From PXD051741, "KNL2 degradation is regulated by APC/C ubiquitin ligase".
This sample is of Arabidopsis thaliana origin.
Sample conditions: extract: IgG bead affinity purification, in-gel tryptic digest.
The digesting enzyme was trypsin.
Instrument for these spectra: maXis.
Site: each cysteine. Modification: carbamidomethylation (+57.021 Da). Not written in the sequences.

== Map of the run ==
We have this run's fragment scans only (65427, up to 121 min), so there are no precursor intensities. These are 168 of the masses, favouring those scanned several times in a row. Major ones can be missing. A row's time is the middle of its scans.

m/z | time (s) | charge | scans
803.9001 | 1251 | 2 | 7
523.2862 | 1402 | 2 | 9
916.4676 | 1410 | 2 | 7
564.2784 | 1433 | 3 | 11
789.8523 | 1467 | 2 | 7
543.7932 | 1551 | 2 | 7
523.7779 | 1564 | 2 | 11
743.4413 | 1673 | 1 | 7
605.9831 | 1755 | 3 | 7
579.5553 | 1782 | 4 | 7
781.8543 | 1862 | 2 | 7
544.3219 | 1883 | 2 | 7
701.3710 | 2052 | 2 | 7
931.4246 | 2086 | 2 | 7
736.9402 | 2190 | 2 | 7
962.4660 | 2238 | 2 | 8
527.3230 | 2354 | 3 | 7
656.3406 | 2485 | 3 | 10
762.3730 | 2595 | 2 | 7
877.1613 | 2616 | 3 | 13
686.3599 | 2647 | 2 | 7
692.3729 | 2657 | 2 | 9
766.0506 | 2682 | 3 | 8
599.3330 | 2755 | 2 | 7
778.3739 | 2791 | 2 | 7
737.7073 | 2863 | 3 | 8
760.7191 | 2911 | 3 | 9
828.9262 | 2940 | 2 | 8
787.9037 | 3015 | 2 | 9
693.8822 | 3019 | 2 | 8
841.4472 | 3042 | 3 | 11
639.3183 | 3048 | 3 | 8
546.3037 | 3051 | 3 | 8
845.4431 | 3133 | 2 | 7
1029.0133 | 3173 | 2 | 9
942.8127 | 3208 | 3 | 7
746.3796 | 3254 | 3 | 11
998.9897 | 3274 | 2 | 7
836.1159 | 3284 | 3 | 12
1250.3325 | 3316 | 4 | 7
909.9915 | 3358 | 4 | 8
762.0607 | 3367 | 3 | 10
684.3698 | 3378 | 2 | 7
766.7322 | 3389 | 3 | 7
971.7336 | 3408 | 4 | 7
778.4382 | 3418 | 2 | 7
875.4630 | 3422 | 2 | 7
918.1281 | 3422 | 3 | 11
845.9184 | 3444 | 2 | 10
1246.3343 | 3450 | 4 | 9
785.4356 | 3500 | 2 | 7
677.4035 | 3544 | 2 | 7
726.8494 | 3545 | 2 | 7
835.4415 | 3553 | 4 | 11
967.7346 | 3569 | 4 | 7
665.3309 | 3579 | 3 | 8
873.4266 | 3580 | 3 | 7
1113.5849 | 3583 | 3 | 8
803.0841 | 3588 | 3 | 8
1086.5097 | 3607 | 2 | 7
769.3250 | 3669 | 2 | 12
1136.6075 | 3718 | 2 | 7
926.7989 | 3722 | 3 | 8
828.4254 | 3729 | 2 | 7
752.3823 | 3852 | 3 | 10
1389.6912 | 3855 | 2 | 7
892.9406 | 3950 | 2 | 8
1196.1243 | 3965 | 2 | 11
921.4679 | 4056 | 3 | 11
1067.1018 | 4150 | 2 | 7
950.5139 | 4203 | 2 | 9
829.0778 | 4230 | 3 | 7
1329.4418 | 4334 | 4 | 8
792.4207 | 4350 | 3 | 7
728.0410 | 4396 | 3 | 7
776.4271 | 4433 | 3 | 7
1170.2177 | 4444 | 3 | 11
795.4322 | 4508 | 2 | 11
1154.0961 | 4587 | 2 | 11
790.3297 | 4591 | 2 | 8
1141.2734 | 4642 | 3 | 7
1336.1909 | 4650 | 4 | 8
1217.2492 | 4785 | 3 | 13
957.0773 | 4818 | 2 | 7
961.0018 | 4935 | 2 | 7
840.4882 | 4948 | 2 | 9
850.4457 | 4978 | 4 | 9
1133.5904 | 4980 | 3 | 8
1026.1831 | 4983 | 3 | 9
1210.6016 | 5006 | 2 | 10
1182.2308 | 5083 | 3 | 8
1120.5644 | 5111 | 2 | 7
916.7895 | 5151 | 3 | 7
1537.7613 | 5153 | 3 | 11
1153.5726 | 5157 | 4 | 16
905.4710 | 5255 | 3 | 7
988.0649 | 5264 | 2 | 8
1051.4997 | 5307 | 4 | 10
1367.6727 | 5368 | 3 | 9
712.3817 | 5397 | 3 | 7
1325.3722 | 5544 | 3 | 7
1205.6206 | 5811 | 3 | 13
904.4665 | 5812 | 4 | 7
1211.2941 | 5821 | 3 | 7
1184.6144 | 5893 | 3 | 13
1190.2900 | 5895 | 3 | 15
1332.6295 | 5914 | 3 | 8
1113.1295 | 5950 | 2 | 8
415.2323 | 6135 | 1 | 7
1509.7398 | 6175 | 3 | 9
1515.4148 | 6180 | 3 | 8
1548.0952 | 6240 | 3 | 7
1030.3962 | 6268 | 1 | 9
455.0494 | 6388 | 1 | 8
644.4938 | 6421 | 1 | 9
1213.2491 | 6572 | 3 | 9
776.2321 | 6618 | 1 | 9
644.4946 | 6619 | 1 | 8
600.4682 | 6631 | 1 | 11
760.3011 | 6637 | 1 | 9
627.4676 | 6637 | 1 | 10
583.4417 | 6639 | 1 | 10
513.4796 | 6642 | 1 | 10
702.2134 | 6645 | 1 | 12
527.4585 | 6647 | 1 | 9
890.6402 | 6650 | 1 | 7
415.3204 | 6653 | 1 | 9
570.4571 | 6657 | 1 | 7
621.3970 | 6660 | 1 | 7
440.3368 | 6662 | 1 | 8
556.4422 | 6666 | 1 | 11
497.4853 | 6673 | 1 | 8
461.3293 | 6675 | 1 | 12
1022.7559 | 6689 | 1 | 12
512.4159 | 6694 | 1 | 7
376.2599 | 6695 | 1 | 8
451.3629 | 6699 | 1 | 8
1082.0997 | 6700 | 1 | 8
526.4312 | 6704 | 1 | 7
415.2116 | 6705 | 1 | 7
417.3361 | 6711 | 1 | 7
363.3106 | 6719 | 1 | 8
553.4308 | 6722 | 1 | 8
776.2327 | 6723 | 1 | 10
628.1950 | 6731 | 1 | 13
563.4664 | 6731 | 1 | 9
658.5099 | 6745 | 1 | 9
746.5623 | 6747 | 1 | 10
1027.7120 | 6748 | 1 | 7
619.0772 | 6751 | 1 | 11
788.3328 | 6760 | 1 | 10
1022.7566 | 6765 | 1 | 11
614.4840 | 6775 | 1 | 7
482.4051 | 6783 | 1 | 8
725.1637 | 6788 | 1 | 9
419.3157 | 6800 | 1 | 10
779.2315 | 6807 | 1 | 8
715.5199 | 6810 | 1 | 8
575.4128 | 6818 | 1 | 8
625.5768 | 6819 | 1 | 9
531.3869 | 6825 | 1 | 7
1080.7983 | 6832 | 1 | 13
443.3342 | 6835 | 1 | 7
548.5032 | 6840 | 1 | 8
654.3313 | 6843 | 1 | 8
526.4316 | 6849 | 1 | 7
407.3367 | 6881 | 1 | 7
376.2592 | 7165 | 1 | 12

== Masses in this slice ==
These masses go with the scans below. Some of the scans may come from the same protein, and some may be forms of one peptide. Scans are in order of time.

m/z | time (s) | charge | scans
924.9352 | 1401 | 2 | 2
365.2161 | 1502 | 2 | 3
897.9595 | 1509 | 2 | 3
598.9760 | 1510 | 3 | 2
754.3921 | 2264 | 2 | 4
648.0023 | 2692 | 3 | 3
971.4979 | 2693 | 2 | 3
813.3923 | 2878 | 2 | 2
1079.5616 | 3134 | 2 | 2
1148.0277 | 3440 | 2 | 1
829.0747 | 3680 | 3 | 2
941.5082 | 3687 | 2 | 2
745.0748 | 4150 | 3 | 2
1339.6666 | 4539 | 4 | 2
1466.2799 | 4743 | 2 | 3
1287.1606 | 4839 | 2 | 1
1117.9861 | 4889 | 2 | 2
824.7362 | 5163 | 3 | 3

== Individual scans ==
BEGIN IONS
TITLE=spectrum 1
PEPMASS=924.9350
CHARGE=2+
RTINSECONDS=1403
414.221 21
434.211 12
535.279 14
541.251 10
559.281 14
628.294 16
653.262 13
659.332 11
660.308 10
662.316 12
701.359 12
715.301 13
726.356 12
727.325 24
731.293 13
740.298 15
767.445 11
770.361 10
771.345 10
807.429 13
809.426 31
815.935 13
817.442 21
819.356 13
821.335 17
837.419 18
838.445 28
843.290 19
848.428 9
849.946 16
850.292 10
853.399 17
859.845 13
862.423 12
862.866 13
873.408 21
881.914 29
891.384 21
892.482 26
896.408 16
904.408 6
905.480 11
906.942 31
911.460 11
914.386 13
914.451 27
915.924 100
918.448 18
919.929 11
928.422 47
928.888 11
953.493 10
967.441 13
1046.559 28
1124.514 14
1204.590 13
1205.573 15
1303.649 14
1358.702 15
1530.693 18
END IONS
Proposed sequence: GHTSYVNHAIFTSDGSR
Certainty: 90%
From: Suppressor of mec-8 and unc-52 protein homolog 1 (SMU1, Q8W117)
Matched peaks: 434.21: y4, 896.41: b8, 915.92: precursor-H2O(2+), 953.49: y9, 967.44: b9, 1204.59: y11, 1303.65: y12, 1530.69: b14

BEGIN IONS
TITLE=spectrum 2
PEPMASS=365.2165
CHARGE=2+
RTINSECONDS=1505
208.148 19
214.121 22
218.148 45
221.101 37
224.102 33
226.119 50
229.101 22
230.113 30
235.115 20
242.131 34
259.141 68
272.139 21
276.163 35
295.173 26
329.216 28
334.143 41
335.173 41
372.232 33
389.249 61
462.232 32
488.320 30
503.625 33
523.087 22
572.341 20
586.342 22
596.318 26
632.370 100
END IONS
Proposed sequence: PGSVITR
Certainty: 95%
From: Protein RETICULATA-RELATED 4, chloroplastic (RER4, Q94CJ5)
Matched peaks: 214.12: a3, 224.10: b3-H2O, 259.14: y2-NH3, 276.16: y2, 389.25: y3, 488.32: y4, 632.37: y6

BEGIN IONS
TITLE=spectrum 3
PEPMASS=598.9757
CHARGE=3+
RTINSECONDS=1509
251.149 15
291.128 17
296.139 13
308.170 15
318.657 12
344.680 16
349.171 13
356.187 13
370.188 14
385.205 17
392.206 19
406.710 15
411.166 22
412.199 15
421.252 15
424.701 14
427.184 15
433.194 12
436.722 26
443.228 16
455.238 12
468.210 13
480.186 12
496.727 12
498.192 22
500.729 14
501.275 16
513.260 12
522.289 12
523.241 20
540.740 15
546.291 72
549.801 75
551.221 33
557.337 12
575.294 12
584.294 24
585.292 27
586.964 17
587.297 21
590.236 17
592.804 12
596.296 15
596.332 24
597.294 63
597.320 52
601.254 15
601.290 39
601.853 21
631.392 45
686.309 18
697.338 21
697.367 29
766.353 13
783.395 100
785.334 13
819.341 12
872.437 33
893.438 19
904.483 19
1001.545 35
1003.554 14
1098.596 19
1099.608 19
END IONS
Proposed sequence: ASHDSAKPPGSEPIVFR
Certainty: 99%
From: a variant or close relative of Stromal processing peptidase, chloroplastic (SPP, Q9FIH8)
Matched peaks: 296.14: b3, 349.17: b7(2+), 411.17: b4, 421.25: y3, 468.21: internal PPGSE, 480.19: b5-H2O, 498.19: b5, 501.28: y9(2+), 546.29: y15(3+), 549.80: y10(2+), 551.22: b6-H2O, 575.29: y16(3+), 631.39: y5, 697.34: b7, 904.48: y8, 1001.55: y9, 1098.60: y10, 1099.61: y10+i

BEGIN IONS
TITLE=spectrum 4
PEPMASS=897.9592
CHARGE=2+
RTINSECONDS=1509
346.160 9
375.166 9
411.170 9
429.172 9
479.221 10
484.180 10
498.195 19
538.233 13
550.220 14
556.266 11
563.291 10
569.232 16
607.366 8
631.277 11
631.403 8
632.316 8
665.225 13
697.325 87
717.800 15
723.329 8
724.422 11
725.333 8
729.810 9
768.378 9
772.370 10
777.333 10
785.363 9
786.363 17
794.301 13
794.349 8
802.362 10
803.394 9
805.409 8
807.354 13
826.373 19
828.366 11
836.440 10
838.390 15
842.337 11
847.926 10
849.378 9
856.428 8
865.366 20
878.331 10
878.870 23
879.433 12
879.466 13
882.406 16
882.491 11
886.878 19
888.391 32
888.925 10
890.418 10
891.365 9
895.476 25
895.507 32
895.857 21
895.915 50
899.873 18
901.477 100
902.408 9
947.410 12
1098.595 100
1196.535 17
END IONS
The same neutral mass as scan 3, in a different charge state and at about the same time. Shared peaks include scan 3's b5, b7, y5 and y10.
Proposed sequence: ASHDSAKPPGSEPIVFR
Certainty: 90%
From: a variant or close relative of Stromal processing peptidase, chloroplastic (SPP, Q9FIH8)
Matched peaks: 498.20: b5, 569.23: b6, 631.40: y5, 697.33: b7, 1098.60: y10

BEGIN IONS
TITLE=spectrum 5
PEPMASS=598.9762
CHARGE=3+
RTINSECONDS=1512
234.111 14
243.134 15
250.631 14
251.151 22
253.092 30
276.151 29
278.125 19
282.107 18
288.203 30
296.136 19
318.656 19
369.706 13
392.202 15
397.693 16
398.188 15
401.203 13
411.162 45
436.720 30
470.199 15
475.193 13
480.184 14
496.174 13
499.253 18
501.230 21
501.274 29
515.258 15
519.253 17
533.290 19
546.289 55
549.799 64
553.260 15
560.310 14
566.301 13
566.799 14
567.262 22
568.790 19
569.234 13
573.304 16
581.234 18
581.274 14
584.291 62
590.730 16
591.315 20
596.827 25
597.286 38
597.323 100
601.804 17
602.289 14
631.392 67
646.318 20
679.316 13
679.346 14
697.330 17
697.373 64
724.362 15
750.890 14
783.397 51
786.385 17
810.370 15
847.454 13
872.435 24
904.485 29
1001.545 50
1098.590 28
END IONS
Same precursor as scan 3 and at about the same time. Shared peaks include scan 3's b7, y5, y8, y9, y9(2+), y10, y10(2+) and y15(3+).
Proposed sequence: ASHDSAKPPGSEPIVFR
Certainty: 99%
From: a variant or close relative of Stromal processing peptidase, chloroplastic (SPP, Q9FIH8)
Matched peaks: 278.13: b3-H2O, 296.14: b3, 397.69: b8(2+), 411.16: b4, 480.18: b5-H2O, 501.27: y9(2+), 546.29: y15(3+), 549.80: y10(2+), 569.23: b6, 631.39: y5, 679.32: b7-H2O, 697.33: b7, 847.45: y7, 904.49: y8, 1001.55: y9, 1098.59: y10

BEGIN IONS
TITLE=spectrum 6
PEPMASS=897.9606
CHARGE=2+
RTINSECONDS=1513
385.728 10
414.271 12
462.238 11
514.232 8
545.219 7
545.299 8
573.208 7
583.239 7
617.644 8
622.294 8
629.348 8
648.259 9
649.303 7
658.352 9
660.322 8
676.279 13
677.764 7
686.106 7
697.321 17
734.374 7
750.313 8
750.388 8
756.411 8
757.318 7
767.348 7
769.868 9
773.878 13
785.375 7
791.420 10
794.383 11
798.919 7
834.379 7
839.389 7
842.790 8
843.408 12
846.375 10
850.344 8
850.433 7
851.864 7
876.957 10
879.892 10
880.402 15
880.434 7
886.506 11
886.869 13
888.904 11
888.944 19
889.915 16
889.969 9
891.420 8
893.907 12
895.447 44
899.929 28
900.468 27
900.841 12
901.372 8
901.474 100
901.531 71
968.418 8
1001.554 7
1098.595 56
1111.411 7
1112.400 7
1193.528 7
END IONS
Same neutral mass as scan 5, at another charge and at about the same time. Recurring here: scan 5's b7, y9 and y10.
Proposed sequence: ASHDSAKPPGSEPIVFR
Certainty: 90%
From: a variant or close relative of Stromal processing peptidase, chloroplastic (SPP, Q9FIH8)
Matched peaks: 622.29: b13-H2O(2+), 697.32: b7, 750.39: y14(2+), 794.38: b8, 888.94: precursor-H2O(2+), 891.42: b9, 1001.55: y9, 1098.60: y10

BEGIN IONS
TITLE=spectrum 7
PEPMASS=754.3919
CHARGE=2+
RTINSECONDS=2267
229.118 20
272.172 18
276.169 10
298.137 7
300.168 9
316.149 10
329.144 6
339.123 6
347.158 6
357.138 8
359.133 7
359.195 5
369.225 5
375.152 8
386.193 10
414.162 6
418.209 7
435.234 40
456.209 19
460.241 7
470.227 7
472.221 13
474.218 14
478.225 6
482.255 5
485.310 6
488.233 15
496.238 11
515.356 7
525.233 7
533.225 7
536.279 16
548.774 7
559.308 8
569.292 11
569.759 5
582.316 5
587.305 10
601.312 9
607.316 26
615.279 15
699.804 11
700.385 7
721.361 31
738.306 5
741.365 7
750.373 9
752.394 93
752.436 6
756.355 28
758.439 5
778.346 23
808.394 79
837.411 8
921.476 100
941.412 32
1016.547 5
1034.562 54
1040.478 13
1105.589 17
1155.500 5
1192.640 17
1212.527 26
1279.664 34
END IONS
Proposed sequence: VESSAILSNATPYR
Certainty: 99%
From: Pyridine nucleotide-disulfide oxidoreductase domain-containing protein 2 (AN1_LOCUS25204, A0A654G9F4)
Matched peaks: 229.12: b2, 298.14: b3-H2O, 316.15: b3, 375.15: internal ESSA, 418.21: y3-NH3, 435.23: y3, 456.21: b5-H2O, 474.22: b5, 536.28: y4, 559.31: a6, 569.29: b6-H2O, 587.31: b6, 607.32: y5, 700.39: b7, 721.36: y6, 808.39: y7, 921.48: y8, 1016.55: y9-H2O, 1034.56: y9, 1105.59: y10, 1192.64: y11, 1279.66: y12

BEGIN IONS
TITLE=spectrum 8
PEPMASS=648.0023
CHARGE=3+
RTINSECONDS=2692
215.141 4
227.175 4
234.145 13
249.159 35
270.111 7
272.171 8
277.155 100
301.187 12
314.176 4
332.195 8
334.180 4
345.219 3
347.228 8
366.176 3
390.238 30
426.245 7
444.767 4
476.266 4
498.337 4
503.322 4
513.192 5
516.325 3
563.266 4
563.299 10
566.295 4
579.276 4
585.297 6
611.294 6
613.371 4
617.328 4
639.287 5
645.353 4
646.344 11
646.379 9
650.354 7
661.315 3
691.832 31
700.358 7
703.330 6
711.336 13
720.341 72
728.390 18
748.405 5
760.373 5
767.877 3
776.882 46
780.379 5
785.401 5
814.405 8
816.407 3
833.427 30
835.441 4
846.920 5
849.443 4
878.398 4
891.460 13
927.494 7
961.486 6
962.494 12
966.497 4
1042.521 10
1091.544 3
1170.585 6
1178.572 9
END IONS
Proposed sequence: YLLLGPDQDLNHSEISK
Certainty: 99%
From: Pyridine nucleotide-disulfide oxidoreductase domain-containing protein 2 (AN1_LOCUS25204, A0A654G9F4)
Matched peaks: 227.18: internal LL, 234.15: y2, 249.16: a2, 277.16: b2, 347.23: y3, 390.24: b3, 476.27: y4, 503.32: b4, 563.30: y5, 691.83: y12(2+), 700.36: y6, 711.34: y13-H2O(2+), 720.34: y13(2+), 767.88: y14-H2O(2+), 776.88: y14(2+), 814.41: y7, 833.43: y15(2+), 927.49: y8, 1042.52: y9, 1170.59: y10

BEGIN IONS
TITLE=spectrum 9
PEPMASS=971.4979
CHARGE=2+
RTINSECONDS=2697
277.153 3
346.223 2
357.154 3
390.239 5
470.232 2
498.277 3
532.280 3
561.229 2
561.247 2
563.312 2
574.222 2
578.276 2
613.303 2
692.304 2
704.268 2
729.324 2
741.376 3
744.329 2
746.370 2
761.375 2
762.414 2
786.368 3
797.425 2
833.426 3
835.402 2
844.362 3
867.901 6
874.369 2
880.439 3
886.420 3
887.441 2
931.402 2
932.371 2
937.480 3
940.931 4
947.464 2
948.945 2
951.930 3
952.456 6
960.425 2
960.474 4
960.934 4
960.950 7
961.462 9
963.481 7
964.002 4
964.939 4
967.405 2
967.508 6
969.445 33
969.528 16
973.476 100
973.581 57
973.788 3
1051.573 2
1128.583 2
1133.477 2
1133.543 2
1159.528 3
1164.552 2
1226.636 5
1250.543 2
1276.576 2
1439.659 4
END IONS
The same neutral mass as scan 8, in a different charge state and at about the same time. Shared peaks include scan 8's b2, b3, y5 and y15(2+).
Proposed sequence: YLLLGPDQDLNHSEISK
Certainty: 90%
From: Pyridine nucleotide-disulfide oxidoreductase domain-containing protein 2 (AN1_LOCUS25204, A0A654G9F4)
Matched peaks: 277.15: b2, 390.24: b3, 563.31: y5, 833.43: y15(2+), 1128.58: b10, 1439.66: y13

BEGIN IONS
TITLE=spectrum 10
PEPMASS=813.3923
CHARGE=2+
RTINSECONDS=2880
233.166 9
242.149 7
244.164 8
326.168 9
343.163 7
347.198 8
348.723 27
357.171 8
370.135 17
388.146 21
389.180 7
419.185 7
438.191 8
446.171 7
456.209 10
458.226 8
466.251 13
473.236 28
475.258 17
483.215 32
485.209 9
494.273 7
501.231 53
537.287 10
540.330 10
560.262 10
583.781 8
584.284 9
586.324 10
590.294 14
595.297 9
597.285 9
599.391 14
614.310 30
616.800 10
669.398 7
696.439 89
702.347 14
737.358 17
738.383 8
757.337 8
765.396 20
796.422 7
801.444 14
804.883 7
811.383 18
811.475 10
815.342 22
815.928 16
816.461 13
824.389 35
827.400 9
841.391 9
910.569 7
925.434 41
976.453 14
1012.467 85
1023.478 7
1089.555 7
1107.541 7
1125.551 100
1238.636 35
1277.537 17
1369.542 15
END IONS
Proposed sequence: DGSQLLSTSFDQTAR
Certainty: 99%
From: Suppressor of mec-8 and unc-52 protein homolog 1 (SMU1, Q8W117)
Matched peaks: 242.15: internal QL, 347.20: y3, 370.14: b4-H2O, 388.15: b4, 473.24: a5, 475.26: y4, 483.22: b5-H2O, 501.23: b5, 590.29: y5, 597.29: b6-NH3, 614.31: b6, 737.36: y6, 804.88: precursor-NH3(2+), 824.39: y7, 925.43: y8, 1012.47: y9, 1107.54: y10-H2O, 1125.55: y10, 1238.64: y11

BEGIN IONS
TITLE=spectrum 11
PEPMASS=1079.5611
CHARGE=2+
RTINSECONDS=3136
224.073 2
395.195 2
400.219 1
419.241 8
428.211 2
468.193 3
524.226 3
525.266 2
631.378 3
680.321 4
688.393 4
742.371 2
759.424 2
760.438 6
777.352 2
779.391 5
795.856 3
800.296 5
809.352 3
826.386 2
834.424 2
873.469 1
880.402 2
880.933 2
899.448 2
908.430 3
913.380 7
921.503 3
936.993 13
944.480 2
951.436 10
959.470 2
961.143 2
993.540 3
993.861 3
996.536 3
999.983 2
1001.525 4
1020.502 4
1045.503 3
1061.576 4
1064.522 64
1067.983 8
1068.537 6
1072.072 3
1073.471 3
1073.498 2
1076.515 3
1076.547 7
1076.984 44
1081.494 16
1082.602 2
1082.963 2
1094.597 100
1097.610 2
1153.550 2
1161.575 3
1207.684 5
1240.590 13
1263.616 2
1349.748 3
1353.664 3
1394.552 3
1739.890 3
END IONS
Proposed sequence: GVEPPAEEAALPPPPTSVPFR
Certainty: 90%
From: Protein transport protein SEC16A homolog (MAG5, Q9FGK9)
Matched peaks: 419.24: y3, 680.32: b7, 809.35: b8, 880.40: b9, 936.99: y18(2+), 951.44: b10, 1001.53: y19(2+), 1064.52: b11, 1094.60: y10, 1161.58: b12, 1207.68: y11, 1349.75: y13, 1739.89: b18

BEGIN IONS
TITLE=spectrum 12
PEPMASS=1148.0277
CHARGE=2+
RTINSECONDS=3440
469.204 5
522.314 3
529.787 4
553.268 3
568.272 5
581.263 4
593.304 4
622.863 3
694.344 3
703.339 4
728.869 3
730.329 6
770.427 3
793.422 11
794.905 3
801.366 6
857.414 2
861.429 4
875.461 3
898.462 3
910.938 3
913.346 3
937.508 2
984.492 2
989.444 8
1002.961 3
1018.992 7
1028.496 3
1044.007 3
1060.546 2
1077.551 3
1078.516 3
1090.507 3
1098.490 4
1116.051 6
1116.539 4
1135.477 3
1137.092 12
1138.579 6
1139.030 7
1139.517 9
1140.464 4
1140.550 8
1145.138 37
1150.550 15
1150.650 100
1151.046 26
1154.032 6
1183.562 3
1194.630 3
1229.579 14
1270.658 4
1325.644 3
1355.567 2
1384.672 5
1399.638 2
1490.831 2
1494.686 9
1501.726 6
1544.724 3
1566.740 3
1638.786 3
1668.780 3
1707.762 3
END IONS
Proposed sequence: EEPSSSIAPEAVQFFNSDANR
Certainty: 90%
From: a variant or close relative of Protein transport protein SEC16A homolog (MAG5, Q9FGK9)
Matched peaks: 730.33: b7, 801.37: b8, 1018.99: y19(2+), 1098.49: b11, 1139.03: precursor-H2O(2+), 1139.52: precursor-NH3(2+), 1325.64: b13, 1494.69: y13

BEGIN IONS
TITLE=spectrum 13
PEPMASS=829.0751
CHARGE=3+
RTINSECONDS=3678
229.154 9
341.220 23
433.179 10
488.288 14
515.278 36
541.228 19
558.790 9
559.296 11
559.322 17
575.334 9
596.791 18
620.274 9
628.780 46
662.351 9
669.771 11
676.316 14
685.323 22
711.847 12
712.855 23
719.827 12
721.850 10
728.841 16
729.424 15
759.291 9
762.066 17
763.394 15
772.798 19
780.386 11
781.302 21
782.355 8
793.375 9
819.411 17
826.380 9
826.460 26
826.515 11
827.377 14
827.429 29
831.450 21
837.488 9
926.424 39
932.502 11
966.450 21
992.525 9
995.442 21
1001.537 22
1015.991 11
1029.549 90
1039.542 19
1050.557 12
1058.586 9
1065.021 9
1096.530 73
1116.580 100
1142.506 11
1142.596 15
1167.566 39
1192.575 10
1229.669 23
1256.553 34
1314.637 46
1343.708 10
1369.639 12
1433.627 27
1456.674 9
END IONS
Proposed sequence: VHVDGVGESDFNISPDEIIESVK
Certainty: 90%
From: Stromal processing peptidase, chloroplastic (SPP, Q9FIH8)
Matched peaks: 229.15: y2-NH3, 515.28: y9(2+), 558.79: y10(2+), 559.30: y10(2+)+i, 575.33: y5, 620.27: b12-NH3(2+), 628.78: b12(2+), 676.32: b13-H2O(2+), 685.32: b13(2+), 719.83: b14-H2O(2+), 728.84: b14(2+), 793.38: b8, 932.50: y8, 995.44: b10, 1029.55: y9, 1116.58: y10, 1142.51: b11, 1229.67: y11, 1256.55: b12, 1343.71: y12, 1369.64: b13, 1456.67: b14

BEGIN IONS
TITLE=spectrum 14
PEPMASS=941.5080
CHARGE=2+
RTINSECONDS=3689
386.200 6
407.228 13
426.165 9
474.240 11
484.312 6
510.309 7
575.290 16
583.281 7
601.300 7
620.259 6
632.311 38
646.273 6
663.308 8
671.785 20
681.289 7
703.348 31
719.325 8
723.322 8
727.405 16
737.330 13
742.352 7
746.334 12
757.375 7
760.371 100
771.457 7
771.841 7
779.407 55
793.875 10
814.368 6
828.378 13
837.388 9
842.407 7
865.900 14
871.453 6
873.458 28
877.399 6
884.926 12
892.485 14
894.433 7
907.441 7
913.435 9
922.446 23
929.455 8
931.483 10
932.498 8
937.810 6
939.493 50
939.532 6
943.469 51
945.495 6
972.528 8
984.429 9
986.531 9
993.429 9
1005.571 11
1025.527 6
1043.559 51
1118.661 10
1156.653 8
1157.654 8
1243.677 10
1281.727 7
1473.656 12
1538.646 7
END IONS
Proposed sequence: TLGNSQYILLPFQPYK
Certainty: 90%
From: Protein transport protein SEC16A homolog (MAG5, Q9FGK9)
Matched peaks: 386.20: b4, 407.23: y3, 583.28: b6-H2O, 601.30: b6, 746.33: b7-H2O, 779.41: y6, 892.49: y7, 932.50: precursor-H2O(2+), 972.53: b9-H2O, 1005.57: y8, 1118.66: y9, 1281.73: y10

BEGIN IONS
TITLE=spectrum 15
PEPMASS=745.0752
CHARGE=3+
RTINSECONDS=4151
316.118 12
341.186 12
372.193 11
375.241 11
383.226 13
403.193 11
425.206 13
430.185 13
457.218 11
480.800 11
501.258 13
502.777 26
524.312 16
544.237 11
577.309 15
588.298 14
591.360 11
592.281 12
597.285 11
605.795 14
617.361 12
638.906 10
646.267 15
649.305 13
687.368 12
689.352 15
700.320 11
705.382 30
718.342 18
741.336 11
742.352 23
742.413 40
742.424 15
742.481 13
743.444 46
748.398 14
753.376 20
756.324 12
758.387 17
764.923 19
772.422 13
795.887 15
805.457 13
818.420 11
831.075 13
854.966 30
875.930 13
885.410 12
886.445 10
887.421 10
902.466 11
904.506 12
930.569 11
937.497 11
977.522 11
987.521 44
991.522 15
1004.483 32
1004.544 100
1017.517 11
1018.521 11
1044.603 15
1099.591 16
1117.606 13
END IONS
Proposed sequence: TYVELVPTNVLPENFVSAIK
Certainty: 60%
Also possible: another sequence or form - 40%
From: Pyridine nucleotide-disulfide oxidoreductase domain-containing protein 2 (AN1_LOCUS25204, A0A654G9F4), if the peptide is right
Matched peaks: 502.78: y9(2+), 588.30: b5-H2O, 687.37: b6-H2O, 705.38: b6, 764.92: y14(2+), 805.46: y15-H2O(2+), 987.52: y9-NH3, 1004.54: y9, 1017.52: b9, 1018.52: b9+i

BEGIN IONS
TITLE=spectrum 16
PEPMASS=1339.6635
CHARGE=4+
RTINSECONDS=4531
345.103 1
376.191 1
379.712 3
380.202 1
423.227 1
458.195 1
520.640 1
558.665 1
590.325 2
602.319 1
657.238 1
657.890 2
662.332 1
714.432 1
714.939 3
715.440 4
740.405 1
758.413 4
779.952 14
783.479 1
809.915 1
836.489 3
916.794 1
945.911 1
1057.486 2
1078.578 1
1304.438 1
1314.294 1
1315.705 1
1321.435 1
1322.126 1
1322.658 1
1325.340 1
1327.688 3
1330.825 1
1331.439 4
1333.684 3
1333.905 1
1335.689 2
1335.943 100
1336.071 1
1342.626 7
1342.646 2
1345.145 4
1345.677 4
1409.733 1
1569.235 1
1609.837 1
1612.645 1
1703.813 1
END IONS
Proposed sequence: unidentified

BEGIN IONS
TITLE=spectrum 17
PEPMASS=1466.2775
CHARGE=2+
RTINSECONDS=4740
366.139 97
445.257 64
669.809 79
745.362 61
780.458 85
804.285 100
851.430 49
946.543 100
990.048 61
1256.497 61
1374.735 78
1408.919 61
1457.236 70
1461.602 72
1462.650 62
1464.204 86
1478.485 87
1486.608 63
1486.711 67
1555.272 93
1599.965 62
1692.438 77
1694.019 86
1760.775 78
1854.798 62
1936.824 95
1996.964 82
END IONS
Proposed sequence: no peptide assigned

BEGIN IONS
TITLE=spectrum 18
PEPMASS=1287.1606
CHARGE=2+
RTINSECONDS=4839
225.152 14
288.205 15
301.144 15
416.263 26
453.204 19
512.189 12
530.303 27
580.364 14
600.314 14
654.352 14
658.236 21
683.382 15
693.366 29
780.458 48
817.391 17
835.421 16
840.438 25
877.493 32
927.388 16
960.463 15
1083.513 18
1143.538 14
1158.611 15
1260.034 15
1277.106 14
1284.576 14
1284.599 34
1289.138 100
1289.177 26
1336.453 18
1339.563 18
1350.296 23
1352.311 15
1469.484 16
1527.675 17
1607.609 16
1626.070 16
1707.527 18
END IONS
Proposed sequence: ELVSLYEAASIEDIYLAYNQLR
Certainty: 60%
Also possible: another sequence or form - 40%
From: Stromal processing peptidase, chloroplastic (SPP, Q9FIH8), if the peptide is right
Matched peaks: 288.21: y2, 416.26: y3, 530.30: y4, 693.37: y5, 877.49: y7, 1158.61: b11-H2O

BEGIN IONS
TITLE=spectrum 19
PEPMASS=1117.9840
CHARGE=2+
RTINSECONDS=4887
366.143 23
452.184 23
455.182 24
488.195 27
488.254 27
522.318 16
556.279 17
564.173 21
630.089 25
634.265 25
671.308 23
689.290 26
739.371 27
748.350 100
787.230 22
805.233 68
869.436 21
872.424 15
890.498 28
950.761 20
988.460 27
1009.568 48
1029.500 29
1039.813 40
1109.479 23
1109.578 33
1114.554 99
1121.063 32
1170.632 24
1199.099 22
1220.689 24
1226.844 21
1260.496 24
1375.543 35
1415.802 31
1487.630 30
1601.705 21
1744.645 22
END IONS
Proposed sequence: (+42.01)-ASTADFLLDDQTDEDFFDK
Certainty: 60%
Also possible: another sequence or form - 40%
From: Protein transport protein SEC16A homolog (MAG5, Q9FGK9), if the peptide is right
Matched peaks: 488.20: b5, 556.28: y4, 671.31: y5, 748.35: b7, 1109.48: precursor-NH3(2+), 1487.63: y12

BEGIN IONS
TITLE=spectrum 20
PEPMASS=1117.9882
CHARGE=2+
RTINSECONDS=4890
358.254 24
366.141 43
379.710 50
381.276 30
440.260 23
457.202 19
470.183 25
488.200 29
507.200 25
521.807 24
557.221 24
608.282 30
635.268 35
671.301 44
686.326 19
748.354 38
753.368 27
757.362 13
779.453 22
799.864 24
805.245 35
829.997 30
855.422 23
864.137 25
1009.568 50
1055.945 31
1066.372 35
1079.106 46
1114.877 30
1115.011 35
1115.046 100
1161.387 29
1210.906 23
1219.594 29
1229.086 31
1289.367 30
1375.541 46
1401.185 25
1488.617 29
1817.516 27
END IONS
Proposed sequence: (+42.01)-ASTADFLLDDQTDEDFFDK
Certainty: 60%
Also possible: another sequence or form - 40%
From: Protein transport protein SEC16A homolog (MAG5, Q9FGK9), if the peptide is right
Matched peaks: 470.18: b5-H2O, 488.20: b5, 635.27: b6, 671.30: y5, 748.35: b7

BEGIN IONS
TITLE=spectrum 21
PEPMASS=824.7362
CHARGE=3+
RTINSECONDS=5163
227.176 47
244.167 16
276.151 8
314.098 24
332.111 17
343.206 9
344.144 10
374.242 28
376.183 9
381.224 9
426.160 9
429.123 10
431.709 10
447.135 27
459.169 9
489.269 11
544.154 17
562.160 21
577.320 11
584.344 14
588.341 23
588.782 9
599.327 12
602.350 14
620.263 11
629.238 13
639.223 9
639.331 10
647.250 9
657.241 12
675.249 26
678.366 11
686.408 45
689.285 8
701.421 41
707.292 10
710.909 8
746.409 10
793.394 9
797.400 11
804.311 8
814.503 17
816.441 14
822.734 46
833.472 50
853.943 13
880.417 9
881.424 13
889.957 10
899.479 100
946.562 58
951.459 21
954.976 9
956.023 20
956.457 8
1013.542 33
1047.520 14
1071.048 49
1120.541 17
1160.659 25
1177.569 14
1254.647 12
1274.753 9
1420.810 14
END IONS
Proposed sequence: DSEDDLFPSVLDALNEIAFHPK
Certainty: 90%
From: Stromal processing peptidase, chloroplastic (SPP, Q9FIH8)
Matched peaks: 244.17: y2, 314.10: b3-H2O, 332.11: b3, 344.14: internal DDL, 381.22: y3, 429.12: b4-H2O, 447.14: b4, 544.15: b5-H2O, 562.16: b5, 599.33: y5, 647.25: a6, 657.24: b6-H2O, 675.25: b6, 804.31: b7-H2O, 899.48: y16(2+), 956.02: y17(2+), 1013.54: y18(2+), 1071.05: y19(2+), 1254.65: y11
Another precursor seems to contribute: ILFLDVIFPLSLEK, charge 2, m/z 823.99; its peaks: 227.18: b2, 374.24: b3, 602.35: b5, 686.41: y6, 701.42: b6, 814.50: b7, 833.47: y7, 946.56: y8, 1160.66: y10, 1420.81: y12

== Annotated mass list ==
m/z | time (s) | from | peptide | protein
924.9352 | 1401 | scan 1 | GHTSYVNHAIFTSDGSR | SMU1
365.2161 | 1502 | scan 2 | PGSVITR | RER4
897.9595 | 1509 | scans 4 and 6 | ASHDSAKPPGSEPIVFR | a variant or close relative of SPP
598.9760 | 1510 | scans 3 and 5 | ASHDSAKPPGSEPIVFR | a variant or close relative of SPP
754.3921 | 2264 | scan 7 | VESSAILSNATPYR | Pyridine nucleotide-disulfide oxidoreductase domain-containing protein 2 (A0A654G9F4)
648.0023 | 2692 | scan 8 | YLLLGPDQDLNHSEISK | Pyridine nucleotide-disulfide oxidoreductase domain-containing protein 2 (A0A654G9F4)
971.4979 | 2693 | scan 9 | YLLLGPDQDLNHSEISK | Pyridine nucleotide-disulfide oxidoreductase domain-containing protein 2 (A0A654G9F4)
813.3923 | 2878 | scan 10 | DGSQLLSTSFDQTAR | SMU1
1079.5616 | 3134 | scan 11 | GVEPPAEEAALPPPPTSVPFR | MAG5
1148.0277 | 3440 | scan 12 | EEPSSSIAPEAVQFFNSDANR | a variant or close relative of MAG5
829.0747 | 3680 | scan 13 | VHVDGVGESDFNISPDEIIESVK | SPP
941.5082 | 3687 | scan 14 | TLGNSQYILLPFQPYK | MAG5
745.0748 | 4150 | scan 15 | TYVELVPTNVLPENFVSAIK (uncertain) | Pyridine nucleotide-disulfide oxidoreductase domain-containing protein 2 (A0A654G9F4), if the peptide is right
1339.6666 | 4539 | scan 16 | unknown | -
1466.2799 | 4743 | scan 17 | unknown | -
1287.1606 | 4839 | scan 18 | ELVSLYEAASIEDIYLAYNQLR (uncertain) | SPP, if the peptide is right
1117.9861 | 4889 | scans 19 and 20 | (+42.01)-ASTADFLLDDQTDEDFFDK (uncertain) | MAG5, if the peptide is right
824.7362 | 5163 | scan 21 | DSEDDLFPSVLDALNEIAFHPK | SPP

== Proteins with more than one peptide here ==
- Scans 1 and 10: 2 peptides of Suppressor of mec-8 and unc-52 protein homolog 1 (SMU1, Q8W117). These scans cover residues 316-330 and 345-361 of its 511 residues.
- Scans 3, 4, 5, 6, 13 and 21: 3 peptides of Stromal processing peptidase, chloroplastic (SPP, Q9FIH8) or of its close relatives. Scan 18 may belong here too.
- Scans 7, 8 and 9: 2 peptides of Pyridine nucleotide-disulfide oxidoreductase domain-containing protein 2 (AN1_LOCUS25204, A0A654G9F4). These scans cover residues 106-122 and 309-322 of its 556 residues. Scan 15 may belong here too.
- Scans 11, 12 and 14: 3 peptides of Protein transport protein SEC16A homolog (MAG5, Q9FGK9) or of its close relatives. Scans 19 and 20 may belong here too.